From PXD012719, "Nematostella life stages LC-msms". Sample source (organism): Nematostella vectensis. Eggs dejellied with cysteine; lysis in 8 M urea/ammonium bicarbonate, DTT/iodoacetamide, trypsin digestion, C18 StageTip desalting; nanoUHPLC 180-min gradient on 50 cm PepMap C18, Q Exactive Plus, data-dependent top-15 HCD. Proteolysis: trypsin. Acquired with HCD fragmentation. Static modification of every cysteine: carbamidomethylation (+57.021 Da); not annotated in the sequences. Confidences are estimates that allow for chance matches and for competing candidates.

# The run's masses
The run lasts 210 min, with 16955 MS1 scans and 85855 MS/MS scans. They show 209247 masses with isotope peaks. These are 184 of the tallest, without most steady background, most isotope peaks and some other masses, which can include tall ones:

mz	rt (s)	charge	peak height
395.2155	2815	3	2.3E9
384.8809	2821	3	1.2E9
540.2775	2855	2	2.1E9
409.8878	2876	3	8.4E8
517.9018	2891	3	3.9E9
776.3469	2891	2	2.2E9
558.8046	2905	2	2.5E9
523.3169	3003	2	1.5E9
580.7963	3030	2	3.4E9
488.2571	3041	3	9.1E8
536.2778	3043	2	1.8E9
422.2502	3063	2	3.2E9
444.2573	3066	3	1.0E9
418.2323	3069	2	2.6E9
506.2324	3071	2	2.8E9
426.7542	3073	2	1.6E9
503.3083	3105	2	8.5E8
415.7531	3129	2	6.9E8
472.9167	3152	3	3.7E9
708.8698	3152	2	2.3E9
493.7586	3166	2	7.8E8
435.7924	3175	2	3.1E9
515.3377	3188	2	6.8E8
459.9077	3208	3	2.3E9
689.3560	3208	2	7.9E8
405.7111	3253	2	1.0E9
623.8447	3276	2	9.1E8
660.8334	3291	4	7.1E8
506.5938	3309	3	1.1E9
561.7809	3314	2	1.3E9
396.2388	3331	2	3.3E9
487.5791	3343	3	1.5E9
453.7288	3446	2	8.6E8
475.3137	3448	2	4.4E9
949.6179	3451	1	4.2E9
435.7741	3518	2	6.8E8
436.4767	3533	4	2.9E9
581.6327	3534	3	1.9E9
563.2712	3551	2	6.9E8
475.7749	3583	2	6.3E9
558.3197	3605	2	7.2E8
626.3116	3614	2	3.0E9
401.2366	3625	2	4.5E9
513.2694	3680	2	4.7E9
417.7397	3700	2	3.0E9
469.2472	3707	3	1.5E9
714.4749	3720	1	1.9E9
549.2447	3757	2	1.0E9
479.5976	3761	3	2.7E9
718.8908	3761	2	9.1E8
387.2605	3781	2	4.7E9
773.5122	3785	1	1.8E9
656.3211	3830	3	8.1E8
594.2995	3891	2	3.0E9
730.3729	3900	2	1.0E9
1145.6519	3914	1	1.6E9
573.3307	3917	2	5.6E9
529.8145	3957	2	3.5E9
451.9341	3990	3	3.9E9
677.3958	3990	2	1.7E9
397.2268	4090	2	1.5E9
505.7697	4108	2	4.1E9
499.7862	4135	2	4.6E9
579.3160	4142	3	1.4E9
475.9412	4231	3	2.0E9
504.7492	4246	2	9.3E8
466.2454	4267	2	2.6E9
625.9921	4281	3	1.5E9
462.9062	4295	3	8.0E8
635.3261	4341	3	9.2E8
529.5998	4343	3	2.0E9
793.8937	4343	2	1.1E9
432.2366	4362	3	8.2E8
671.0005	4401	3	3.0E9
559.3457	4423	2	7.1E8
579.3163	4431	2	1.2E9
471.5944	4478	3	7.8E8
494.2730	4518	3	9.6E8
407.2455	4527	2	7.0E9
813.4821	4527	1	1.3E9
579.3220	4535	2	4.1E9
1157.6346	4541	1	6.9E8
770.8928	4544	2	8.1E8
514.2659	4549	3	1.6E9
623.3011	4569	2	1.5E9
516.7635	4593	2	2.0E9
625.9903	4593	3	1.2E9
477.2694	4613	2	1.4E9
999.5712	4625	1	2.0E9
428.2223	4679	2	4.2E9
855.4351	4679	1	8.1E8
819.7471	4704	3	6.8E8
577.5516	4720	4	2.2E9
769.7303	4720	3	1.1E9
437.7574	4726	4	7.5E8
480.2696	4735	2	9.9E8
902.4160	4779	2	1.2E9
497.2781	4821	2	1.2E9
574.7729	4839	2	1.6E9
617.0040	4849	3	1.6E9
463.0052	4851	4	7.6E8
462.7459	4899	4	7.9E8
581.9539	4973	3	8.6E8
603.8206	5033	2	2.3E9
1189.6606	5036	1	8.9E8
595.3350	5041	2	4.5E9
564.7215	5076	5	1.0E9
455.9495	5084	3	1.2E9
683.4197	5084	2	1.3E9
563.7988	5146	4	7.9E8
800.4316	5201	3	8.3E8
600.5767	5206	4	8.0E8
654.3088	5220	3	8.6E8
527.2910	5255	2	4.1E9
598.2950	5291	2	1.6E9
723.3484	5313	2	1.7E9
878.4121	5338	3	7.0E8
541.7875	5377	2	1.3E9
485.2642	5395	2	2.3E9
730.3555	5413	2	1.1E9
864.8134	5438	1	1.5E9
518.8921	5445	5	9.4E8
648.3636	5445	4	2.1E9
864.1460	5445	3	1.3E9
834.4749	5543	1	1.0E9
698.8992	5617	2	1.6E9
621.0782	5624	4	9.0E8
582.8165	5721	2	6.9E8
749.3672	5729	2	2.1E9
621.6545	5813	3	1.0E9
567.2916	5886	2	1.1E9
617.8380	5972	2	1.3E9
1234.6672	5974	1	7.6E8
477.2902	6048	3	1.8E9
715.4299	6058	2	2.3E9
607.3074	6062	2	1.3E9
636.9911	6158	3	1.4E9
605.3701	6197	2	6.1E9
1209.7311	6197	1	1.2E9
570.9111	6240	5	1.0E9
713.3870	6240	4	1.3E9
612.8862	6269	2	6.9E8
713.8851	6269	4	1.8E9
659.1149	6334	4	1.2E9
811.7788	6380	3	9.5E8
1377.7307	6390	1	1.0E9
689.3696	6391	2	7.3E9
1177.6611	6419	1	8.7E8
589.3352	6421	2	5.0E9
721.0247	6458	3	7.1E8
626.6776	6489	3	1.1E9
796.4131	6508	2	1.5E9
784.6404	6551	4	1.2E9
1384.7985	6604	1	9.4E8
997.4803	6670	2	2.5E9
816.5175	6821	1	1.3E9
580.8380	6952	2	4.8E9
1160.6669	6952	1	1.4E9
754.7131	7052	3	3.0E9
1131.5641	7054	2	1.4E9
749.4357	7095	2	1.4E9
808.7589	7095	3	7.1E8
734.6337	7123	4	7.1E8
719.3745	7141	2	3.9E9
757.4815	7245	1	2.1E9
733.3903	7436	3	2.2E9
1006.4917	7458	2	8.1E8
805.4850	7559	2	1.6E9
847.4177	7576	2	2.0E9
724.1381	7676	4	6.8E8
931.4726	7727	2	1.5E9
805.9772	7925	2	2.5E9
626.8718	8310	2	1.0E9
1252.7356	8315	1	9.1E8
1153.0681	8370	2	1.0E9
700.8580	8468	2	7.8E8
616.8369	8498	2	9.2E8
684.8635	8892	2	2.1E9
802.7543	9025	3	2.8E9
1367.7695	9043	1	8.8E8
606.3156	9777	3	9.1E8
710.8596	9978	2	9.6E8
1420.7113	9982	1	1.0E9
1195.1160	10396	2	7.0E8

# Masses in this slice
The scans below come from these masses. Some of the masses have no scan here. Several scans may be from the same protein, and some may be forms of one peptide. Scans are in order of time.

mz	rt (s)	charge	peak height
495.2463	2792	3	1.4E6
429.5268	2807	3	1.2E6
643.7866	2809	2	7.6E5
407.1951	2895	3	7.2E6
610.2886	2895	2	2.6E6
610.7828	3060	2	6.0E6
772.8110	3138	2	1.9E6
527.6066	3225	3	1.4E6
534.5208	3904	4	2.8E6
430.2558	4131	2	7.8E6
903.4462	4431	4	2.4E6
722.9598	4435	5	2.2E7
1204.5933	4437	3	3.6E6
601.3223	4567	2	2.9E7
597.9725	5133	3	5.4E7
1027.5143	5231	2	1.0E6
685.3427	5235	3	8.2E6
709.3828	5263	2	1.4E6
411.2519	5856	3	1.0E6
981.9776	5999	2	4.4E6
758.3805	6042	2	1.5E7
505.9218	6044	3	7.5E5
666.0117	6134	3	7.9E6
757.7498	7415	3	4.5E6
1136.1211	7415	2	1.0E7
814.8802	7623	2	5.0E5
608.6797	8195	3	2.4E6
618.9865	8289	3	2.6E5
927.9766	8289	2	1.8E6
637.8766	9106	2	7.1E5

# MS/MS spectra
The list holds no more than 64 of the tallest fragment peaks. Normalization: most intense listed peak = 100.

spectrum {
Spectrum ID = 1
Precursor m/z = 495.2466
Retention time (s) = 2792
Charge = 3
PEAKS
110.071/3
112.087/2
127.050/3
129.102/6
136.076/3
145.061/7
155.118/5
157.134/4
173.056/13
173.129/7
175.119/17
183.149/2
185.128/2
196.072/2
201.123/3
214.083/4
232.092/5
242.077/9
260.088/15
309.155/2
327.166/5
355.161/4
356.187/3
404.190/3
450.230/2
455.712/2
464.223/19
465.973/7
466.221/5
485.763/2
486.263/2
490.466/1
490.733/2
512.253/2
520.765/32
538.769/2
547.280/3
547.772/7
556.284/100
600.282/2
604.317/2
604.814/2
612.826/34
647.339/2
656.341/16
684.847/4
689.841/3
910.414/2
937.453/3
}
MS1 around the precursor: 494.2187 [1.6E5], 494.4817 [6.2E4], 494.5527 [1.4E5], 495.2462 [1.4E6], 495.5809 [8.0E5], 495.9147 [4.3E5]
Matches:
1. DGSIAISERENHR (prob. 99%)
Source protein: Uncharacterized protein (NEMVEDRAFT_v1g245614, A7SJ78)
Labelled peaks: imm. H at 110.07; imm. R-NH3 at 112.09; a_2+ at 145.06; int. IA-CO at 157.13; b_2+ at 173.06; int. SI-CO at 173.13; y_1+ at 175.12; int. IA at 185.13; int. SI at 201.12; a_3+ at 232.09; b_3-H2O+ at 242.08; b_3+ at 260.09; b_4-H2O+ at 355.16; y_5++ at 356.19; y_7-NH3++ at 455.71; y_7++ at 464.22; int. ISER at 486.26; y_8-NH3++ at 512.25; y_8++ at 520.77; y_9-H2O++ at 547.28; y_9-NH3++ at 547.77; y_9++ at 556.28; y_10-NH3++ at 604.32; y_10-NH3++ M+1 at 604.81; y_10++ at 612.83; y_11-H2O++ at 647.34; y_11++ at 656.34; y_12++ at 684.85; y_7-NH3+ at 910.41

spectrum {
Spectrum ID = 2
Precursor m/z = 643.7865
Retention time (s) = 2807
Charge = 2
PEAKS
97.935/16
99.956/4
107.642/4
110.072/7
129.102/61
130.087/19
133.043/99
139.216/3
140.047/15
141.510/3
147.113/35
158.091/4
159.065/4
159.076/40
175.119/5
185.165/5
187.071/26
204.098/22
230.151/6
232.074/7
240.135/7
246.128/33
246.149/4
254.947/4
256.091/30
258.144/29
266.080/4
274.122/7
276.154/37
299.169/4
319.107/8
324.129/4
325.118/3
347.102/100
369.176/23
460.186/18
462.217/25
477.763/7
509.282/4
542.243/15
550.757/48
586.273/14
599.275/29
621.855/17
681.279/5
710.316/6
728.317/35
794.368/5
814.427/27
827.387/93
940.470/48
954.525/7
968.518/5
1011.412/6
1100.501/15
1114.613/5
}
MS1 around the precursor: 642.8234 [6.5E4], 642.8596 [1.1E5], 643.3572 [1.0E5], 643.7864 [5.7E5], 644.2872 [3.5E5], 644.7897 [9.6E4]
Matches:
1. DACIVEHGEEK (prob. 99%)
Source protein: Cytochrome c oxidase copper chaperone (NEMVEDRAFT_v1g103835, A7S423)
Labelled peaks: imm. H at 110.07; y_1-H2O+ at 129.10; y_1-NH3+ at 130.09; imm. C(cam) at 133.04; y_1+ at 147.11; a_2+ at 159.08; b_2+ at 187.07; int. AC at 232.07; int. CI-CO at 246.13; y_2-H2O+ at 258.14; int. CI at 274.12; y_2+ at 276.15; a_3+ at 319.11; int. EHG at 324.13; b_3+ at 347.10; b_4+ at 460.19; y_4+ at 462.22; y_9-NH3++ at 542.24; y_9++ at 550.76; y_10++ at 586.27; y_5+ at 599.28; y_6-H2O+ at 710.32; y_6+ at 728.32; y_7+ at 827.39; y_8+ at 940.47; b_9+ at 1011.41; y_9+ at 1100.50

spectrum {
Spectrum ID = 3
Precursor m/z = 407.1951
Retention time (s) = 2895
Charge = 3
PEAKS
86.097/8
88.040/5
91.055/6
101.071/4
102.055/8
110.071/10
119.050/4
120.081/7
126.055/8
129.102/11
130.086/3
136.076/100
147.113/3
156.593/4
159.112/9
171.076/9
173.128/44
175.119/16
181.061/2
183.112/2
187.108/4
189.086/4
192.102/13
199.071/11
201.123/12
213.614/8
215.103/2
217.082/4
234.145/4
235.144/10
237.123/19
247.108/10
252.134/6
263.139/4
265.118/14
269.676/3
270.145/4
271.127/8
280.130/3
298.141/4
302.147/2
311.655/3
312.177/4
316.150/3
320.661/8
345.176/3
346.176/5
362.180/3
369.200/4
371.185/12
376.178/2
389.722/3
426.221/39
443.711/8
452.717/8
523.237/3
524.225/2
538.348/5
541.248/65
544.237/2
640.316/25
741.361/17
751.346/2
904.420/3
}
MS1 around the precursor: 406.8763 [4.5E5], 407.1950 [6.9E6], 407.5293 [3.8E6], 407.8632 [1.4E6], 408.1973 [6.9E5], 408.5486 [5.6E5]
Matches:
1. ESVYTVDGGHR (prob. 99%)
Source protein: Prohibitin (NEMVEDRAFT_v1g242223, A7S1L7)
Labelled peaks: imm. D at 88.04; a_1+ at 102.06; imm. H at 110.07; imm. Y at 136.08; y_2++ at 156.59; int. SV-CO at 159.11; int. TV-CO at 173.13; y_1+ at 175.12; int. TV-H2O at 183.11; int. SV at 187.11; a_2+ at 189.09; b_2-H2O+ at 199.07; int. TV at 201.12; y_4++ at 213.61; int. VD at 215.10; b_2+ at 217.08; int. VY-CO at 235.14; int. YT-CO at 237.12; int. YT-H2O at 247.11; int. VY at 263.14; int. YT at 265.12; y_5++ at 271.13; b_3-H2O+ at 298.14; y_8+++ at 302.15; y_6-H2O++ at 311.66; y_2+ at 312.18; b_3+ at 316.15; y_6++ at 320.66; y_7-H2O++ at 362.18; y_3+ at 369.20; y_7++ at 371.19; y_4+ at 426.22; y_8-H2O++ at 443.71; y_8++ at 452.72; b_10++ at 523.24; y_5-NH3+ at 524.23; y_5+ at 541.25; y_6+ at 640.32; y_7+ at 741.36; y_8+ at 904.42

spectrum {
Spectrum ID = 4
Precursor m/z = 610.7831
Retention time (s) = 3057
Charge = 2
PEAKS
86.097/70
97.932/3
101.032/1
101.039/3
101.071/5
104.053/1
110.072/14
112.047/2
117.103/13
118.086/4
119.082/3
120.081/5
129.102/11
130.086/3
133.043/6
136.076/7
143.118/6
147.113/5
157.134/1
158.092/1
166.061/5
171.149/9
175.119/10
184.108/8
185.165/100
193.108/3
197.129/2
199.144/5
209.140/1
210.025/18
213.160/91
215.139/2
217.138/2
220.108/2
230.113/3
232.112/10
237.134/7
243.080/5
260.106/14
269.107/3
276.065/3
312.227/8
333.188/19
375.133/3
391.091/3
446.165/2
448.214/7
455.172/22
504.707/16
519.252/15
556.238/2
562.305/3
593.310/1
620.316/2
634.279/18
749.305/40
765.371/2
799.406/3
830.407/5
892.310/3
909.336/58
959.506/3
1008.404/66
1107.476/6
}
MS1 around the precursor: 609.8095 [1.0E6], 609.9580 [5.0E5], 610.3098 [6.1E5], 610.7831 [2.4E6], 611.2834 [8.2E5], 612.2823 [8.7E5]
Matches:
1. IVVCDDADSAR (prob. 99%)
Source protein: Uncharacterized protein (NEMVEDRAFT_v1g245614, A7SJ78)
Labelled peaks: imm. L/I at 86.10; imm. C(cam) at 133.04; y_1-NH3+ at 158.09; int. VV-CO at 171.15; y_1+ at 175.12; a_2+ at 185.17; int. VV at 199.14; b_2+ at 213.16; int. VC-CO at 232.11; int. VC at 260.11; int. CD at 276.07; b_3+ at 312.23; y_3+ at 333.19; int. VCD at 375.13; int. CDD at 391.09; y_8-H2O++ at 446.17; y_4+ at 448.21; y_8++ at 455.17; y_9++ at 504.71; y_5+ at 519.25; y_6+ at 634.28; y_7+ at 749.31; y_8-NH3+ at 892.31; y_8+ at 909.34; y_9+ at 1008.40; y_10+ at 1107.48

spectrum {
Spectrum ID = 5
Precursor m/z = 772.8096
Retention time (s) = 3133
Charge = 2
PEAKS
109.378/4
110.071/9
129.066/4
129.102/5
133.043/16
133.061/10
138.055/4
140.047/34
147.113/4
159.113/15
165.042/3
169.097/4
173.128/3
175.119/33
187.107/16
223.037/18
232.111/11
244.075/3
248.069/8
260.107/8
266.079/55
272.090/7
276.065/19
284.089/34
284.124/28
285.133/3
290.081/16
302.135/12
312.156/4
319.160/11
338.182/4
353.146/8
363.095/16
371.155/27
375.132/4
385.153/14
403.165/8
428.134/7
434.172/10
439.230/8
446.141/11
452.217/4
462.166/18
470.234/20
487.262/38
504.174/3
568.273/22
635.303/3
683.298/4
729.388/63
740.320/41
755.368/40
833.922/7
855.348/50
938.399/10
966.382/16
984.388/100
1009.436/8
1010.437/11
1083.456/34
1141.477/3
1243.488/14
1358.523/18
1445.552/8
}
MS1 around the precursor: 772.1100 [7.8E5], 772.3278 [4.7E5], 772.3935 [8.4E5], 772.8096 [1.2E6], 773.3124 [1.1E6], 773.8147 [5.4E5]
Matches:
1. VSDCVEDGDETYR (prob. 99%)
Source protein: Uncharacterized protein (NEMVEDRAFT_v1g245614, A7SJ78)
Labelled peaks: imm. C(cam) at 133.04; a_2+ at 159.11; b_2-H2O+ at 169.10; y_1+ at 175.12; b_2+ at 187.11; int. CV-CO at 232.11; int. DC-CO at 248.07; int. CV at 260.11; int. DC at 276.07; b_3-H2O+ at 284.12; b_3+ at 302.14; y_2+ at 338.18; int. SDC at 363.10; int. DCV at 375.13; a_4+ at 434.17; y_3+ at 439.23; b_4+ at 462.17; int. DCVE at 504.17; y_4+ at 568.27; y_5+ at 683.30; y_6+ at 740.32; y_7+ at 855.35; y_8-H2O+ at 966.38; y_8+ at 984.39; y_9+ at 1083.46; y_10+ at 1243.49; y_11+ at 1358.52; y_12+ at 1445.55

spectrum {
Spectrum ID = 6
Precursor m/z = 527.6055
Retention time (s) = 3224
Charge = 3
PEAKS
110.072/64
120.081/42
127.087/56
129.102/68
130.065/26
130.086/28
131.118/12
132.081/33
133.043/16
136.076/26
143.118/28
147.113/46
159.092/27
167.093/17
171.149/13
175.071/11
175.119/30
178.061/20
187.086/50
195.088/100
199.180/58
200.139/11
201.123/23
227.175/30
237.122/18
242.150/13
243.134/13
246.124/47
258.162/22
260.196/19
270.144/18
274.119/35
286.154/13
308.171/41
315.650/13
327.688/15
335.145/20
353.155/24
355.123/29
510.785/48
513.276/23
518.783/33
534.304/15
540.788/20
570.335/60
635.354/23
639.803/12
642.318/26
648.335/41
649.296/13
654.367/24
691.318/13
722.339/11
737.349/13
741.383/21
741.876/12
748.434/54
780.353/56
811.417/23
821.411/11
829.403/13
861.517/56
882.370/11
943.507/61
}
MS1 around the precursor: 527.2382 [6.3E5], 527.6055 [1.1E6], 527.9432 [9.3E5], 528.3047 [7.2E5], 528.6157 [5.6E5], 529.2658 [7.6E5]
Matches:
1. VWSQHPGEEATVIK (prob. 90%)
Source protein: PPM-type phosphatase domain-containing protein (NEMVEDRAFT_v1g100712, A7S1G8)
Labelled peaks: imm. H at 110.07; y_1-H2O+ at 129.10; y_1-NH3+ at 130.09; y_1+ at 147.11; imm. W at 159.09; a_2+ at 258.16; y_2+ at 260.20; b_2+ at 286.15; y_10++ at 540.79; y_12++ at 648.34; y_9+ at 943.51

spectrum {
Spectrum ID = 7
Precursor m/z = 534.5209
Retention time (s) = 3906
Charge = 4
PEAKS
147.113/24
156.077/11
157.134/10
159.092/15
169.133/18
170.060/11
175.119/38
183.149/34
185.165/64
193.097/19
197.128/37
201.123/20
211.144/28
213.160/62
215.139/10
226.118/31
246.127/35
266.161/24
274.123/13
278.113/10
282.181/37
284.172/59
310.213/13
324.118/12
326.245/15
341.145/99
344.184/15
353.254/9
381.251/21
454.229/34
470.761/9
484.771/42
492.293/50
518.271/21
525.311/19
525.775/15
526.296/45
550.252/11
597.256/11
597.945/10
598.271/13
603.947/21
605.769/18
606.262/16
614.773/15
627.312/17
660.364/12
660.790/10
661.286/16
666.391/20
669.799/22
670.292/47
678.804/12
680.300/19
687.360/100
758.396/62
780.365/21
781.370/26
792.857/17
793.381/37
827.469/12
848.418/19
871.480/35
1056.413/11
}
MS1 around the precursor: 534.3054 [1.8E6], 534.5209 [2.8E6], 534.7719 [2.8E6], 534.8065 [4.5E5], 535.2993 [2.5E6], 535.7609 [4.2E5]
Matches:
1. LVLPQDLQEDDNKEVDHK (prob. 99%)
Source protein: Guanine nucleotide-binding protein-like 1 (NEMVEDRAFT_v1g244161, A7SBP5)
Labelled peaks: y_1+ at 147.11; a_2+ at 185.17; b_2+ at 213.16; y_2-H2O+ at 266.16; y_2+ at 284.17; int. VLP at 310.21; b_3+ at 326.25; int. PQD at 341.15; int. LPQD at 454.23; y_9++ at 550.25; y_15+++ at 603.95; y_10-H2O++ at 605.77; y_10-NH3++ at 606.26; y_10++ at 614.77; y_5+ at 627.31; b_6+ at 666.39; y_11-H2O++ at 669.80; y_11-NH3++ at 670.29; y_11++ at 678.80; y_13++ at 792.86

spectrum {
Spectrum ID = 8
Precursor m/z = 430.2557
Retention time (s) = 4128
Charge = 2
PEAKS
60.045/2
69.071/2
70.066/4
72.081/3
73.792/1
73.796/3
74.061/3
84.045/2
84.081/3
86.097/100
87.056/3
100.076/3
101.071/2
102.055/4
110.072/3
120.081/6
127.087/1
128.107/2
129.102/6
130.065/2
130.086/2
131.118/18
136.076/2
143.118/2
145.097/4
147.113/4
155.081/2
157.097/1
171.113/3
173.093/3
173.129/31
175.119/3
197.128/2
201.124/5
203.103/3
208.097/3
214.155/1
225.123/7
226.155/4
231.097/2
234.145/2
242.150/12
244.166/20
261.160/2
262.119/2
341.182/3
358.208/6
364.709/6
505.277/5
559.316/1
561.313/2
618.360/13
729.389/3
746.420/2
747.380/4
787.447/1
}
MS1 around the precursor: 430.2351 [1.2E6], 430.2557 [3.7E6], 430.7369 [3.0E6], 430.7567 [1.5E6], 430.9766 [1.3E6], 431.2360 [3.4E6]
Matches:
1. LQLFNPK (prob. 99%)
Source protein: Uncharacterized protein (NEMVEDRAFT_v1g245614, A7SJ78)
Labelled peaks: imm. P at 70.07; imm. Q-NH3 at 84.05; imm. K-NH3 at 84.08; imm. L/I at 86.10; imm. N at 87.06; imm. Q at 101.07; imm. F at 120.08; y_1-H2O+ at 129.10; y_1-NH3+ at 130.09; y_1+ at 147.11; a_2+ at 214.16; b_2-NH3+ at 225.12; y_2-H2O+ at 226.16; b_2+ at 242.15; y_2+ at 244.17; int. LF at 261.16; int. FN at 262.12; y_3-NH3+ at 341.18; y_3+ at 358.21; y_4+ at 505.28; y_5+ at 618.36; y_6-NH3+ at 729.39; y_6+ at 746.42

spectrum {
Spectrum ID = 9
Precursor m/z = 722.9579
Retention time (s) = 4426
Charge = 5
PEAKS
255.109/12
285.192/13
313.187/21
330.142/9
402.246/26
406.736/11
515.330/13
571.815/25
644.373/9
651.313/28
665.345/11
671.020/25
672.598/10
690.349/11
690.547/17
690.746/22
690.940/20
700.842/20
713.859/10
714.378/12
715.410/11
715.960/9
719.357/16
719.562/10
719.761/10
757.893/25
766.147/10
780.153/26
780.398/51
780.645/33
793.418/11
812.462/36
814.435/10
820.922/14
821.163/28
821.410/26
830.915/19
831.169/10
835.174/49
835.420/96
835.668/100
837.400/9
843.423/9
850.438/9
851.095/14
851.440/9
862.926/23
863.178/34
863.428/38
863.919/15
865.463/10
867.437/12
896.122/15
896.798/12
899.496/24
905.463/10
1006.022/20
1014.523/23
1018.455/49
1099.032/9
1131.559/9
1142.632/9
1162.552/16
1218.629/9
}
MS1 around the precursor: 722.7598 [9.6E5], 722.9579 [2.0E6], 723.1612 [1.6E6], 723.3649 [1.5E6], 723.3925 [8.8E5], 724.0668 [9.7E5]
Matches:
1. GSQGYGFNLHGDKTHPGQTISAVDKDSPAEIGGLR via the M+1 peak (prob. 65%)
2. GSQGYGFN(+0.98)LHGDKTHPGQTISAVDKDSPAEIGGLR (prob. 20%)
Source protein: PDZ domain-containing protein (NEMVEDRAFT_v1g29735, A7S1S4)
Labelled peaks (top candidate): b_3-H2O+ at 255.11; b_4+ at 330.14; y_4+ at 402.25; y_8++ at 406.74; y_5+ at 515.33; y_11++ at 571.82; y_6+ at 644.37; y_20+++ at 671.02; y_14++ at 714.38; y_7+ at 715.41; prec-NH3^5 at 719.36; prec-NH3^5 M+1 at 719.56; prec-NH3^5 M+2 at 719.76; y_15++ at 757.89; y_8+ at 812.46; y_16++ at 814.44; y_25+++ at 850.44; y_26+++ at 896.12; y_9+ at 899.50; y_20++ at 1006.02; y_10+ at 1014.52

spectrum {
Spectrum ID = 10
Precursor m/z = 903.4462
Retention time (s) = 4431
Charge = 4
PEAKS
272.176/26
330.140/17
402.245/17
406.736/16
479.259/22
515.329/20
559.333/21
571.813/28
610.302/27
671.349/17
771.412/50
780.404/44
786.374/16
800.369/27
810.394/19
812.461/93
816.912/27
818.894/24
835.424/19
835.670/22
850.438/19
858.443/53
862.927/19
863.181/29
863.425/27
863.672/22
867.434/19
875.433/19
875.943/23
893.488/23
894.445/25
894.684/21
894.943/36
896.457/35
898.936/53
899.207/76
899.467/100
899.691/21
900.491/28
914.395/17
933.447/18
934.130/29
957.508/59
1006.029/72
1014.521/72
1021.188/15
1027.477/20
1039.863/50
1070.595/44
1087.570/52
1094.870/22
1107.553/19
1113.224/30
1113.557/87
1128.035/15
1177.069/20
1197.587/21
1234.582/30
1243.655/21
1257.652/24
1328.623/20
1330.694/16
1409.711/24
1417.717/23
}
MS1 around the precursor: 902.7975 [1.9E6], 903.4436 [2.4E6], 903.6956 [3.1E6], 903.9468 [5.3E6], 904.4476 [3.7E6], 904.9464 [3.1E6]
Matches:
1. GSQGYGFNLHGDKTHPGQTISAVDKDSPAEIGGLR via the M+1 peak (prob. 90%)
Source protein: PDZ domain-containing protein (NEMVEDRAFT_v1g29735, A7S1S4)
Labelled peaks: b_4+ at 330.14; y_4+ at 402.25; y_8++ at 406.74; y_5+ at 515.33; y_11++ at 571.81; b_15++ at 800.37; y_8+ at 812.46; y_25+++ at 850.44; prec-NH3++++ at 898.94; b_27+++ at 933.45; y_19++ at 957.51; y_20++ at 1006.03; y_10+ at 1014.52; y_30+++ at 1039.86; y_32+++ at 1113.22; y_32+++ M+1 at 1113.56; b_23++ at 1177.07; b_24++ at 1234.58; y_12+ at 1257.65

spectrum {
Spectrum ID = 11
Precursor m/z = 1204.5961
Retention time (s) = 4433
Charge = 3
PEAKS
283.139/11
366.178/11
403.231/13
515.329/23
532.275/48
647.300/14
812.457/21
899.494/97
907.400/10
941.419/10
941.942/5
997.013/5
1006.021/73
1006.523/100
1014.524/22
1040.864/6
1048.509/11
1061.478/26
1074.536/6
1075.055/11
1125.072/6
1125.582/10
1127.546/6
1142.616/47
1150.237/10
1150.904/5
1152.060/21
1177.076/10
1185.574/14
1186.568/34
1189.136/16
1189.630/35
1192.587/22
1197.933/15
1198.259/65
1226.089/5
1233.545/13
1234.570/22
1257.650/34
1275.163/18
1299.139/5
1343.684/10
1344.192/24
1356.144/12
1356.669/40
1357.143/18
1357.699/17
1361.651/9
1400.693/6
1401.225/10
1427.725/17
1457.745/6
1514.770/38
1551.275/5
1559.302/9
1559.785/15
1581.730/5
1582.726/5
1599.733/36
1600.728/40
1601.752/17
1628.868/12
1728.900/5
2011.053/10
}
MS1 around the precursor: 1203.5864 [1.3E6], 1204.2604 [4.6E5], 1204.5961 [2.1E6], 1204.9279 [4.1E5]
Matches:
1. GSQGYGFNLHGDKTHPGQTISAVDKDSPAEIGGLR via the M+2 peak (prob. 99%)
Source protein: PDZ domain-containing protein (NEMVEDRAFT_v1g29735, A7S1S4)
Labelled peaks: int. PGQ at 283.14; y_5+ at 515.33; y_8+ at 812.46; y_9+ at 899.49; b_9-NH3+ at 907.40; b_18++ at 941.42; y_20-H2O++ at 997.01; y_20++ at 1006.02; y_20++ M+1 at 1006.52; y_10+ at 1014.52; b_20++ at 1048.51; b_10+ at 1061.48; y_21++ at 1074.54; y_22++ at 1125.07; y_11-NH3+ at 1125.58; b_22++ at 1127.55; y_11+ at 1142.62; b_23++ at 1177.08; y_23++ at 1189.14; y_23++ M+1 at 1189.63; prec-H2O+++ at 1197.93; prec-NH3+++ at 1198.26; b_24-NH3++ at 1226.09; b_12+ at 1233.55; b_24++ at 1234.57; y_12+ at 1257.65; y_25++ at 1275.16; y_26++ at 1343.68; y_26++ M+1 at 1344.19; b_26++ at 1356.14; y_14+ at 1427.73; y_15+ at 1514.77; y_30++ at 1559.30; b_15-H2O+ at 1581.73; b_15-NH3+ at 1582.73; b_15+ at 1599.73; b_15+ M+1 at 1600.73; y_17+ at 1728.90; y_20+ at 2011.05

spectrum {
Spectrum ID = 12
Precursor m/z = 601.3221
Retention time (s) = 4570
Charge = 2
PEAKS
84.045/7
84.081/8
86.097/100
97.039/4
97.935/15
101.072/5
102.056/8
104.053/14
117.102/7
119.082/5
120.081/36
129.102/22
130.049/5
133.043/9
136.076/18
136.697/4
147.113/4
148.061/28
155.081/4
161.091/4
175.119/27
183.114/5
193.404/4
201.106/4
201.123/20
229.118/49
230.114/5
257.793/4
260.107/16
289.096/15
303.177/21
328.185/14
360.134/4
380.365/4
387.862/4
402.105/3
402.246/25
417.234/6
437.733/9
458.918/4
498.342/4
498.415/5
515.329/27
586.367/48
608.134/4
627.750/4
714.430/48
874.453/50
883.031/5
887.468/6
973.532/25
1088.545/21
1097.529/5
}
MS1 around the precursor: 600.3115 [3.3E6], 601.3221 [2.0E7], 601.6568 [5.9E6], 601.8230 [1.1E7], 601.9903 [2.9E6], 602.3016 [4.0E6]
Matches:
1. IDVCQALVQR (prob. 99%)
Source protein: Myotrophin (NEMVEDRAFT_v1g242297, A7S233)
Labelled peaks: imm. Q-NH3 at 84.05; imm. L/I at 86.10; imm. Q at 101.07; imm. C(cam) at 133.04; y_1+ at 175.12; a_2+ at 201.12; b_2+ at 229.12; int. VC at 260.11; int. CQ at 289.10; y_2+ at 303.18; b_3+ at 328.19; int. CQA at 360.13; y_3+ at 402.25; y_7++ at 437.73; y_4+ at 515.33; y_5+ at 586.37; y_6+ at 714.43; y_7+ at 874.45; y_8+ at 973.53; y_9+ at 1088.55

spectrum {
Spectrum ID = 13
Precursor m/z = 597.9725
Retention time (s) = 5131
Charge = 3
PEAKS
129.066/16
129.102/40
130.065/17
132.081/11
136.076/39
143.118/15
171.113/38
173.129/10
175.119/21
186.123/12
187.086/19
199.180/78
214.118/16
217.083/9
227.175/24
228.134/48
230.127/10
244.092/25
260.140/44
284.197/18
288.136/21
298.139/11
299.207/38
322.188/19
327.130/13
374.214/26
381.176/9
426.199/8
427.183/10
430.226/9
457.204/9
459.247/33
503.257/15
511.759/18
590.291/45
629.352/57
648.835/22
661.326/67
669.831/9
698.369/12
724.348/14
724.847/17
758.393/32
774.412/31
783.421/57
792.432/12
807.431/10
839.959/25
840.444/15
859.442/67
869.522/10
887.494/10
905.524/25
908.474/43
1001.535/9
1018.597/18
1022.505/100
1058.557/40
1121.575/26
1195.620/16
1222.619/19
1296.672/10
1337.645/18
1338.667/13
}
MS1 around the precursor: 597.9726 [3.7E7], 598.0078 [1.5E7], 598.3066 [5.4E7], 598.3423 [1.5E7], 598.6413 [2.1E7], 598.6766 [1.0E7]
Matches:
1. IGGVQDTVYTEGLHFR (prob. 99%)
Source protein: Prohibitin (NEMVEDRAFT_v1g242223, A7S1L7)
Labelled peaks: imm. Y at 136.08; a_2+ at 143.12; b_2+ at 171.11; y_1+ at 175.12; int. GGV at 214.12; b_3+ at 228.13; y_3++ at 230.13; y_2+ at 322.19; y_7++ at 430.23; y_3+ at 459.25; y_8++ at 511.76; y_5+ at 629.35; y_12-H2O++ at 724.35; y_12-NH3++ at 724.85; y_6+ at 758.39; y_7+ at 859.44; y_8+ at 1022.51; y_9+ at 1121.58; y_10+ at 1222.62; y_11+ at 1337.65

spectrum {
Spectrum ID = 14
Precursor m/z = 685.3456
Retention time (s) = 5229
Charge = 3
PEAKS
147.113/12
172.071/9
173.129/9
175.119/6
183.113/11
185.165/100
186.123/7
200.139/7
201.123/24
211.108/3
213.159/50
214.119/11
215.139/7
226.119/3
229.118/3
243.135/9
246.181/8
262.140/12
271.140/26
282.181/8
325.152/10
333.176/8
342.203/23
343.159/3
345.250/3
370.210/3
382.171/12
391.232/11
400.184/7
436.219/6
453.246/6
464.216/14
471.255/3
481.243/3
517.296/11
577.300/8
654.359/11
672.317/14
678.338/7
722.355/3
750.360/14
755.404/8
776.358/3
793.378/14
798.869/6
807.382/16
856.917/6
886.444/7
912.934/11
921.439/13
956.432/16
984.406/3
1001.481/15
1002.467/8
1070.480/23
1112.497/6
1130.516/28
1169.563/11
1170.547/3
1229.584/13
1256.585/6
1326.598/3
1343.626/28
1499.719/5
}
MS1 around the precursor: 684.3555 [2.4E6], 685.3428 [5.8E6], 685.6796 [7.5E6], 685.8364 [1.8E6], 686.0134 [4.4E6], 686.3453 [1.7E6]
Matches:
1. VIEVNGVNVEDMTHGDVVK (prob. 99%)
Source protein: PDZ domain-containing protein (NEMVEDRAFT_v1g29735, A7S1S4)
Labelled peaks: y_1+ at 147.11; int. NG at 172.07; y_3++ at 173.13; a_2+ at 185.17; int. VN-CO at 186.12; int. EV-CO at 201.12; int. EV-H2O at 211.11; b_2+ at 213.16; int. VN at 214.12; int. IE-CO at 215.14; int. EV at 229.12; int. IE at 243.14; y_2+ at 246.18; int. VNG at 271.14; int. EVN-H2O at 325.15; b_3+ at 342.20; int. EVN at 343.16; y_3+ at 345.25; int. VNGV at 370.21; int. EVNG at 400.18; y_5+ at 517.30; y_6+ at 654.36; y_12++ at 672.32; y_14++ at 750.36; y_7+ at 755.40; y_15-NH3++ at 798.87; y_15++ at 807.38; y_16++ at 856.92; y_8+ at 886.44; y_17-NH3++ at 912.93; y_17++ at 921.44; y_9+ at 1001.48; y_10-H2O+ at 1112.50; y_10+ at 1130.52; y_11+ at 1229.58; y_12-NH3+ at 1326.60; y_12+ at 1343.63; y_14+ at 1499.72

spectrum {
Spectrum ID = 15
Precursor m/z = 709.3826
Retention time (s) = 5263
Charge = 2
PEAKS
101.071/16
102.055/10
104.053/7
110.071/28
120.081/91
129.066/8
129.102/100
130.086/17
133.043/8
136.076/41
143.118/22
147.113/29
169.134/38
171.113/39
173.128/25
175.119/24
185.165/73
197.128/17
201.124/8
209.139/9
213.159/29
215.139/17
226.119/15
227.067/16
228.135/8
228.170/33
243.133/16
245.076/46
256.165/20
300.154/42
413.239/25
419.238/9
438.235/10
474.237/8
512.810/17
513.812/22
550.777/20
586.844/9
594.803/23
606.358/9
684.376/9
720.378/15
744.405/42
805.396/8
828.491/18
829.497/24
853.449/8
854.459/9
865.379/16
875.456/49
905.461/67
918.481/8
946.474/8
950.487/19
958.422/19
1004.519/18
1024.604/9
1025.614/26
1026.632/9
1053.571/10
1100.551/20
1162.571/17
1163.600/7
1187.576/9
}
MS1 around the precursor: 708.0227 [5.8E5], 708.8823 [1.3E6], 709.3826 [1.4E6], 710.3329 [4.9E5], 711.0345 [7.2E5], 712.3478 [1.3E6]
Matches:
1. AVELVGQFVNGAGR via the M+1 peak (prob. 99%)
Source protein: PPM-type phosphatase domain-containing protein (NEMVEDRAFT_v1g100712, A7S1G8)
Labelled peaks: imm. Q at 101.07; imm. E at 102.06; imm. F at 120.08; a_2+ at 143.12; b_2+ at 171.11; y_1+ at 175.12; b_3+ at 300.15; b_4+ at 413.24; y_5+ at 474.24; y_7+ at 720.38; y_9+ at 905.46; y_10+ at 1004.52

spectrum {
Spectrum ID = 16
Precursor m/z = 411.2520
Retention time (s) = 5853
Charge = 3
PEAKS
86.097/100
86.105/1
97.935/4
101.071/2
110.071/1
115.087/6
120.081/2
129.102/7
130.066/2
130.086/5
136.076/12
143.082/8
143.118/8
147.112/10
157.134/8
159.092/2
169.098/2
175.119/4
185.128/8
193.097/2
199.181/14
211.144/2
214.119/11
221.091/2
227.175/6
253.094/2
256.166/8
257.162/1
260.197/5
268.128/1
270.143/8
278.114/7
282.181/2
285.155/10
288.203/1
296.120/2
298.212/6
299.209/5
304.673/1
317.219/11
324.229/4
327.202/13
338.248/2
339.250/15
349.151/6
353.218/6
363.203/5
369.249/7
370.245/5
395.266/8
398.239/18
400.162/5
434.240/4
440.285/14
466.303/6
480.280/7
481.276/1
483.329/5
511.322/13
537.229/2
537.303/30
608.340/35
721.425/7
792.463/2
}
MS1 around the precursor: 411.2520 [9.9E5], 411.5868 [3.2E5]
Matches:
1. LLAAAALAGYGIK (prob. 99%)
Source protein: Prohibitin (NEMVEDRAFT_v1g242223, A7S1L7)
Labelled peaks: imm. L/I at 86.10; int. AA-CO at 115.09; y_1-H2O+ at 129.10; y_1-NH3+ at 130.09; imm. Y at 136.08; int. AA at 143.08; y_1+ at 147.11; int. LA-CO at 157.13; int. LA at 185.13; int. GY-CO at 193.10; a_2+ at 199.18; int. AAA at 214.12; int. GY at 221.09; b_2+ at 227.18; int. LAA at 256.17; y_2+ at 260.20; int. GYG at 278.11; int. AAAA at 285.16; b_3+ at 298.21; y_3-H2O+ at 299.21; y_6++ at 304.67; y_3+ at 317.22; int. LAAA at 327.20; int. AGYG at 349.15; b_4+ at 369.25; b_5+ at 440.29; y_4+ at 480.28; a_6+ at 483.33; b_6+ at 511.32; y_5+ at 537.30; y_6+ at 608.34; y_7+ at 721.43; y_8+ at 792.46

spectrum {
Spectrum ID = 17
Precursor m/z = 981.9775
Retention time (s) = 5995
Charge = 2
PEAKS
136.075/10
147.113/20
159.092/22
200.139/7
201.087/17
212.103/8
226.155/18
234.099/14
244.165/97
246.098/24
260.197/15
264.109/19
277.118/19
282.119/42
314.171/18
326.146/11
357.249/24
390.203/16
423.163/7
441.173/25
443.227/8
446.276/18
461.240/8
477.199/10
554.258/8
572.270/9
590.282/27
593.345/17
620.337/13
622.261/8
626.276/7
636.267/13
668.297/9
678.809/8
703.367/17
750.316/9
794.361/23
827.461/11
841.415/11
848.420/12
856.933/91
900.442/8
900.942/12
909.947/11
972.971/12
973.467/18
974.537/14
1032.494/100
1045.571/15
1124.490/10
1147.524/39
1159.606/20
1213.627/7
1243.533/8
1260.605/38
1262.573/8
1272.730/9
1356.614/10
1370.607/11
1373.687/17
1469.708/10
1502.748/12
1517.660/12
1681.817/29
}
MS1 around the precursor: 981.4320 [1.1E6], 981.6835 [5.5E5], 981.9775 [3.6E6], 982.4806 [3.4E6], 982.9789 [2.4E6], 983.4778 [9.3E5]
Matches:
1. GSHPNEQSFSEAVFWLK (prob. 90%)
Source protein: Uncharacterized protein (NEMVEDRAFT_v1g245614, A7SJ78)
Labelled peaks: y_1+ at 147.11; imm. W at 159.09; y_2+ at 260.20; b_3-H2O+ at 264.11; b_3+ at 282.12; y_3+ at 446.28; y_4+ at 593.35; b_6+ at 622.26; b_12++ at 636.27; b_7+ at 750.32; y_14++ at 841.42; y_15-H2O++ at 900.94; y_15++ at 909.95; prec-H2O++ at 972.97; prec-NH3++ at 973.47; y_10+ at 1213.63; b_13+ at 1370.61; b_14+ at 1517.66; y_14+ at 1681.82

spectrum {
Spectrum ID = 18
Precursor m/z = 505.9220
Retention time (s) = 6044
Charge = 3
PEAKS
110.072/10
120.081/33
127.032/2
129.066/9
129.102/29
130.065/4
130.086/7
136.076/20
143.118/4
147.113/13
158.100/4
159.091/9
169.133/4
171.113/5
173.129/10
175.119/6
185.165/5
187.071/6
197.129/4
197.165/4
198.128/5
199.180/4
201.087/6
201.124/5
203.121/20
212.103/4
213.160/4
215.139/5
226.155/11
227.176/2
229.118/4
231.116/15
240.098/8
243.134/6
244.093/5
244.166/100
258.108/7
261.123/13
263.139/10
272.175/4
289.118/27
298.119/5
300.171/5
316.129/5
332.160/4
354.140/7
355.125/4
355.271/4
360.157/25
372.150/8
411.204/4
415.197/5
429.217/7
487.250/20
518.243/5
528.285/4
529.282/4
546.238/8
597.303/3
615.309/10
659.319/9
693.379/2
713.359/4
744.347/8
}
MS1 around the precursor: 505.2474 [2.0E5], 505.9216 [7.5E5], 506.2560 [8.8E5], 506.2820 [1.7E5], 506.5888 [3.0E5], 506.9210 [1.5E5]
Matches:
1. MVEWLLEQGADPK (prob. 99%)
Source protein: Myotrophin (NEMVEDRAFT_v1g242297, A7S233)
Labelled peaks: int. GA at 129.07; y_1-H2O+ at 129.10; y_1-NH3+ at 130.09; y_1+ at 147.11; imm. W at 159.09; int. AD at 187.07; int. LL-CO at 199.18; int. VE-CO at 201.12; a_2+ at 203.12; int. LE-CO at 215.14; y_2-H2O+ at 226.16; int. LL at 227.18; int. VE at 229.12; b_2+ at 231.12; int. EQ-H2O at 240.10; int. LE at 243.13; int. GAD at 244.09; y_2+ at 244.17; int. EQ at 258.11; int. WL-CO at 272.18; int. EW-H2O at 298.12; int. WL at 300.17; int. EW at 316.13; a_3+ at 332.16; b_3+ at 360.16; int. QGAD at 372.15; int. VEW at 415.20; y_8++ at 429.22; y_5+ at 487.25; a_4+ at 518.24; int. VEWL at 528.29; b_4+ at 546.24; y_6-H2O+ at 597.30; y_6+ at 615.31; b_5+ at 659.32; y_7+ at 744.35

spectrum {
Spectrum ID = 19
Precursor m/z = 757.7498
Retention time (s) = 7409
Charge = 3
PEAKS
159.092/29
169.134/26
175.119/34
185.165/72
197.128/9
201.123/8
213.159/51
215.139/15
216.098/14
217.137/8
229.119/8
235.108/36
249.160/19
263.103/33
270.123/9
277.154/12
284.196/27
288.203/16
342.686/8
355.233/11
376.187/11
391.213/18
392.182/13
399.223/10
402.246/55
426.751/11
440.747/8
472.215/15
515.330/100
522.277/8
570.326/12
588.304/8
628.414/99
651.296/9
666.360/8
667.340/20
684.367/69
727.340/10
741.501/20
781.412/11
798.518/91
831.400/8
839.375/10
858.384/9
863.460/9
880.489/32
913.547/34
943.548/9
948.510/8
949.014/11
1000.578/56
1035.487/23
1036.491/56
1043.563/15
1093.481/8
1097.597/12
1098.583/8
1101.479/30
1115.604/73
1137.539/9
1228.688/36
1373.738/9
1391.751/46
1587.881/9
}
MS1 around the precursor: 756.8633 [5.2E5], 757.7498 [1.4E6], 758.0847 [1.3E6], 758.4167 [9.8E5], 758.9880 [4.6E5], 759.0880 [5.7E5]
Matches:
1. VIAASQNPVYLDSDGLLLNLR (prob. 99%)
Source protein: Prohibitin (NEMVEDRAFT_v1g242223, A7S1L7)
Labelled peaks: int. PV-CO at 169.13; y_1+ at 175.12; a_2+ at 185.17; int. PV at 197.13; int. LD-CO at 201.12; b_2+ at 213.16; int. SQ at 216.10; int. LD at 229.12; int. YL-CO at 249.16; int. YL at 277.15; b_3+ at 284.20; y_2+ at 288.20; b_4+ at 355.23; int. YLD at 392.18; int. DGLL at 399.22; y_3+ at 402.25; y_4+ at 515.33; b_6+ at 570.33; int. PVYLD at 588.30; y_5+ at 628.41; b_7-H2O+ at 666.36; b_7-NH3+ at 667.34; b_7+ at 684.37; y_6+ at 741.50; b_8+ at 781.41; y_7+ at 798.52; b_9-NH3+ at 863.46; b_9+ at 880.49; y_8+ at 913.55; y_9+ at 1000.58; y_10-H2O+ at 1097.60; y_10-NH3+ at 1098.58; y_10+ at 1115.60; y_11+ at 1228.69; y_12-H2O+ at 1373.74; y_12+ at 1391.75; y_14+ at 1587.88

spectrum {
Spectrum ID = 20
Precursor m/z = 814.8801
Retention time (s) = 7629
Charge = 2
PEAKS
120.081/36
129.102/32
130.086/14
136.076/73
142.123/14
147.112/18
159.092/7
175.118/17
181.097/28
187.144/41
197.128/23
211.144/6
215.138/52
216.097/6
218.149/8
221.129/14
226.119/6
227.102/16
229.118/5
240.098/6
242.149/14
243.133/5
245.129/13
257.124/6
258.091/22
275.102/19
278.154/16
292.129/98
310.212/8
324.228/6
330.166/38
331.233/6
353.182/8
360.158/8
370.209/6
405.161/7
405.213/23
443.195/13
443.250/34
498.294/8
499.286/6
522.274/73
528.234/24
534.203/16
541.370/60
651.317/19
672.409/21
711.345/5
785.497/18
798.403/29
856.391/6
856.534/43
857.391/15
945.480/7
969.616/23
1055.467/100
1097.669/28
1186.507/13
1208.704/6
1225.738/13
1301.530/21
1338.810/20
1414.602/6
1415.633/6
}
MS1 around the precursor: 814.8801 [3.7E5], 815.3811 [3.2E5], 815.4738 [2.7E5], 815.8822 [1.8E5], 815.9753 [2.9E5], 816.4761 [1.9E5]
Matches:
1. LTLDMPCFEPFMK (prob. 99%)
Source protein: oligopeptidase A (NEMVEDRAFT_v1g114762, A7SDW2)
Labelled peaks: imm. F at 120.08; y_1-H2O+ at 129.10; y_1-NH3+ at 130.09; y_1+ at 147.11; a_2+ at 187.14; b_2-H2O+ at 197.13; b_2+ at 215.14; y_2+ at 278.15; b_3-H2O+ at 310.21; int. TLD at 330.17; int. LDM at 360.16; int. PCF at 405.16; b_4+ at 443.25; y_4+ at 522.27; y_8++ at 528.23; int. PCFE at 534.20; y_5+ at 651.32; y_8+ at 1055.47; y_9+ at 1186.51; y_10+ at 1301.53; y_11+ at 1414.60
Likely interfering peptide: YQLQQLALMPLLAK/2 at m/z 815.47, with y_2+ at 218.15; b_2+ at 292.13; y_3+ at 331.23; b_3+ at 405.21; y_5+ at 541.37; y_6+ at 672.41; y_7+ at 785.50; y_8+ at 856.53; y_9+ at 969.62; y_10+ at 1097.67; y_11+ at 1225.74; y_12+ at 1338.81

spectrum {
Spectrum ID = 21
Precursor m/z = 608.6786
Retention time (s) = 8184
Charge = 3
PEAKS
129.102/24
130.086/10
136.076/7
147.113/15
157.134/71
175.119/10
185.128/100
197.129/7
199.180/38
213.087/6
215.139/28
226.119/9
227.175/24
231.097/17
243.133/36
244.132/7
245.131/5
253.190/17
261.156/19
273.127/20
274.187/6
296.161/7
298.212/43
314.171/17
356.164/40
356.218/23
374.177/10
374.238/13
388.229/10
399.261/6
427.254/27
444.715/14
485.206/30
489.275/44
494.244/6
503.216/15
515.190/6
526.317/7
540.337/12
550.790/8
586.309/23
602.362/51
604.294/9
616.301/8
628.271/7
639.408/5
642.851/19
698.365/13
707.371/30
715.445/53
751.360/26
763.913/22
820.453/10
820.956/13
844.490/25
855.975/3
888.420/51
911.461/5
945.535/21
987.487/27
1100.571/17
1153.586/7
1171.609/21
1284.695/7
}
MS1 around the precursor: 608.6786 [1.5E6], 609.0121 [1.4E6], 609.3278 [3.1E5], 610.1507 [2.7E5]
Matches:
1. LALLEIALVHFDDLNK (prob. 99%)
Source protein: Uncharacterized protein (NEMVEDRAFT_v1g245614, A7SJ78)
Labelled peaks: y_1-H2O+ at 129.10; y_1-NH3+ at 130.09; y_1+ at 147.11; a_2+ at 157.13; b_2+ at 185.13; int. LL-CO at 199.18; int. LE-CO at 215.14; int. LL at 227.18; int. LE at 243.13; y_2-NH3+ at 244.13; y_2+ at 261.16; int. EIA-H2O at 296.16; b_3+ at 298.21; int. EIA at 314.17; int. LLE at 356.22; y_3+ at 374.24; int. ALLE at 427.25; y_7++ at 444.72; y_8++ at 494.24; int. HFDD at 515.19; b_5+ at 540.34; y_9++ at 550.79; y_10++ at 586.31; y_5+ at 604.29; y_11++ at 642.85; y_12-H2O++ at 698.37; y_12++ at 707.37; y_6+ at 751.36; y_13++ at 763.91; y_14++ at 820.45; y_14++ M+1 at 820.96; y_15++ at 855.98; y_7+ at 888.42; y_8+ at 987.49; y_9+ at 1100.57; y_10+ at 1171.61; y_11+ at 1284.70

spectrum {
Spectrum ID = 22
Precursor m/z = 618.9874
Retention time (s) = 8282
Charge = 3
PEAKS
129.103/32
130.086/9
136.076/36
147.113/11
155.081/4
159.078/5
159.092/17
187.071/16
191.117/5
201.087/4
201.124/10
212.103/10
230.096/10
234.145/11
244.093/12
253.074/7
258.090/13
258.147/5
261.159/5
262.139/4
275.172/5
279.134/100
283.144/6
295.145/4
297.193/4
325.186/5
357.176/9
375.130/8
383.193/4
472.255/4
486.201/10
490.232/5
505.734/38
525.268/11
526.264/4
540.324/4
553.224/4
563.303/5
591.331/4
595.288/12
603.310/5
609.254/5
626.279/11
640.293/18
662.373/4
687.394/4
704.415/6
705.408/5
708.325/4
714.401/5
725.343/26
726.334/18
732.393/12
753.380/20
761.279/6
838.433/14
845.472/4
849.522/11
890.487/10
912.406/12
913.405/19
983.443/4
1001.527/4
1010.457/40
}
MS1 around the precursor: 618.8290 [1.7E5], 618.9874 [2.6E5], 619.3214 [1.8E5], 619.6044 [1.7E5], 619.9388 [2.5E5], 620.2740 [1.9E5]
Matches:
1. GPGLFFILPCIDSYQK (prob. 99%)
Source protein: Band 7 domain-containing protein (NEMVEDRAFT_v1g164373, A7RZ15)
Labelled peaks: y_1-H2O+ at 129.10; y_1-NH3+ at 130.09; imm. Y at 136.08; y_1+ at 147.11; b_2+ at 155.08; b_3+ at 212.10; y_2-NH3+ at 258.15; y_2+ at 275.17; a_4+ at 297.19; b_4+ at 325.19; b_5+ at 472.26; int. PCID at 486.20; y_8++ at 505.73; y_4+ at 525.27; y_5+ at 640.29; b_7-H2O+ at 714.40; y_6+ at 753.38; y_7+ at 913.41; y_8+ at 1010.46

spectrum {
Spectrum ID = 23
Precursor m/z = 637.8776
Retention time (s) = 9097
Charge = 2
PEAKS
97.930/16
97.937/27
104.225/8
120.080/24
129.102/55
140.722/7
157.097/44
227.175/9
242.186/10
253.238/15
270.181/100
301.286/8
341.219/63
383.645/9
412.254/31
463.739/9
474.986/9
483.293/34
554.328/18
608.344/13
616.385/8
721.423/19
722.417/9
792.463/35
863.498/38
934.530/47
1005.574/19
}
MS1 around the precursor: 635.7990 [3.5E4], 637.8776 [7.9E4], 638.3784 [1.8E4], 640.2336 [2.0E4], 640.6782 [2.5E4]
Compared with scan 16, the neutral mass is about 43.01 Da heavier. Shared peaks include that scan's y_6+, y_7+ and y_8+. Moved by the same mass: scan 16's b_2+ to 270.18, b_3+ to 341.22, b_4+ to 412.25, b_5+ to 483.29, b_6+ to 554.33.
Matches:
1. (+43.01)-LLAAAALAGYGIK (prob. 90%)
Source protein: Prohibitin (NEMVEDRAFT_v1g242223, A7S1L7)
Labelled peaks: a_1+ at 129.10; b_1+ at 157.10; a_2+ at 242.19; b_2+ at 270.18; b_3+ at 341.22; b_4+ at 412.25; b_5+ at 483.29; b_6+ at 554.33; y_6+ at 608.34; y_7+ at 721.42; y_8+ at 792.46; y_9+ at 863.50; y_10+ at 934.53; y_11+ at 1005.57

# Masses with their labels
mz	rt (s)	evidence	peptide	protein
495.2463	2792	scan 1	DGSIAISERENHR	Uncharacterized protein (A7SJ78)
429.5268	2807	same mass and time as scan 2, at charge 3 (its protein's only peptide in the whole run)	DACIVEHGEEK	Cytochrome c oxidase copper chaperone (A7S423) (rests on one peptide)
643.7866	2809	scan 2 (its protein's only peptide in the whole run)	DACIVEHGEEK	Cytochrome c oxidase copper chaperone (A7S423) (rests on one peptide)
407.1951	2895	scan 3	ESVYTVDGGHR	Prohibitin (A7S1L7)
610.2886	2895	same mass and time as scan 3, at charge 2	ESVYTVDGGHR	Prohibitin (A7S1L7)
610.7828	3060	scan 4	IVVCDDADSAR	Uncharacterized protein (A7SJ78)
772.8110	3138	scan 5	VSDCVEDGDETYR	Uncharacterized protein (A7SJ78)
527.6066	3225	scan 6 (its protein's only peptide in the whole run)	VWSQHPGEEATVIK	PPM-type phosphatase domain-containing protein (A7S1G8) (rests on one peptide)
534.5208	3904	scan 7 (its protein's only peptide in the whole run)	LVLPQDLQEDDNKEVDHK	Guanine nucleotide-binding protein-like 1 (A7SBP5) (rests on one peptide)
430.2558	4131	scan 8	LQLFNPK	Uncharacterized protein (A7SJ78)
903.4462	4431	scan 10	GSQGYGFNLHGDKTHPGQTISAVDKDSPAEIGGLR via the M+1 peak	PDZ domain-containing protein (A7S1S4)
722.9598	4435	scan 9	GSQGYGFNLHGDKTHPGQTISAVDKDSPAEIGGLR via the M+1 peak (uncertain)	PDZ domain-containing protein (A7S1S4)
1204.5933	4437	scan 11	GSQGYGFNLHGDKTHPGQTISAVDKDSPAEIGGLR via the M+2 peak	PDZ domain-containing protein (A7S1S4)
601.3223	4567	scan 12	IDVCQALVQR	Myotrophin (A7S233)
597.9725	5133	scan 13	IGGVQDTVYTEGLHFR	Prohibitin (A7S1L7)
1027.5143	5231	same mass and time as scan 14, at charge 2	VIEVNGVNVEDMTHGDVVK	PDZ domain-containing protein (A7S1S4)
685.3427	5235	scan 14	VIEVNGVNVEDMTHGDVVK	PDZ domain-containing protein (A7S1S4)
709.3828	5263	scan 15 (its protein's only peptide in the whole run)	AVELVGQFVNGAGR via the M+1 peak	PPM-type phosphatase domain-containing protein (A7S1G8) (rests on one peptide)
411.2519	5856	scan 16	LLAAAALAGYGIK	Prohibitin (A7S1L7)
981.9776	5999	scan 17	GSHPNEQSFSEAVFWLK	Uncharacterized protein (A7SJ78)
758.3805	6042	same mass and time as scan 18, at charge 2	MVEWLLEQGADPK	Myotrophin (A7S233)
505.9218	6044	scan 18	MVEWLLEQGADPK	Myotrophin (A7S233)
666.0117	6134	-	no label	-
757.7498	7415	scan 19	VIAASQNPVYLDSDGLLLNLR	Prohibitin (A7S1L7)
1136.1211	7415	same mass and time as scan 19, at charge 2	VIAASQNPVYLDSDGLLLNLR	Prohibitin (A7S1L7)
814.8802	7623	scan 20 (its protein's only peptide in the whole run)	LTLDMPCFEPFMK	oligopeptidase A (A7SDW2) (rests on one peptide)
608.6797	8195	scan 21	LALLEIALVHFDDLNK	Uncharacterized protein (A7SJ78)
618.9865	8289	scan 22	GPGLFFILPCIDSYQK	Band 7 domain-containing protein (A7RZ15)
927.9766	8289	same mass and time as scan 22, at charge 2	GPGLFFILPCIDSYQK	Band 7 domain-containing protein (A7RZ15)
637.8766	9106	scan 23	(+43.01)-LLAAAALAGYGIK	Prohibitin (A7S1L7)

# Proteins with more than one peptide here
- Scans 1, 4, 5, 8, 17 and 21: 6 peptides of Uncharacterized protein (NEMVEDRAFT_v1g245614, A7SJ78). These scans cover residues 25-37, 75-91, 115-130, 251-257, 286-296 and 466-478 of its 485 residues.
- Scans 3, 13, 16, 19 and 23: 4 peptides of Prohibitin (NEMVEDRAFT_v1g242223, A7S1L7). These scans cover residues 25-48, 55-70 and 262-282 of its 297 residues.
- Scans 6 and 15: 2 peptides of PPM-type phosphatase domain-containing protein (NEMVEDRAFT_v1g100712, A7S1G8). These scans cover residues 220-233 and 317-330 of its 392 residues.
- Scans 9, 10, 11 and 14: 2 peptides of PDZ domain-containing protein (NEMVEDRAFT_v1g29735, A7S1S4). These scans cover residues 4-38 and 43-61 of its 85 residues.
- Scans 12 and 18: 2 peptides of Myotrophin (NEMVEDRAFT_v1g242297, A7S233). These scans cover residues 47-56 and 82-94 of its 121 residues.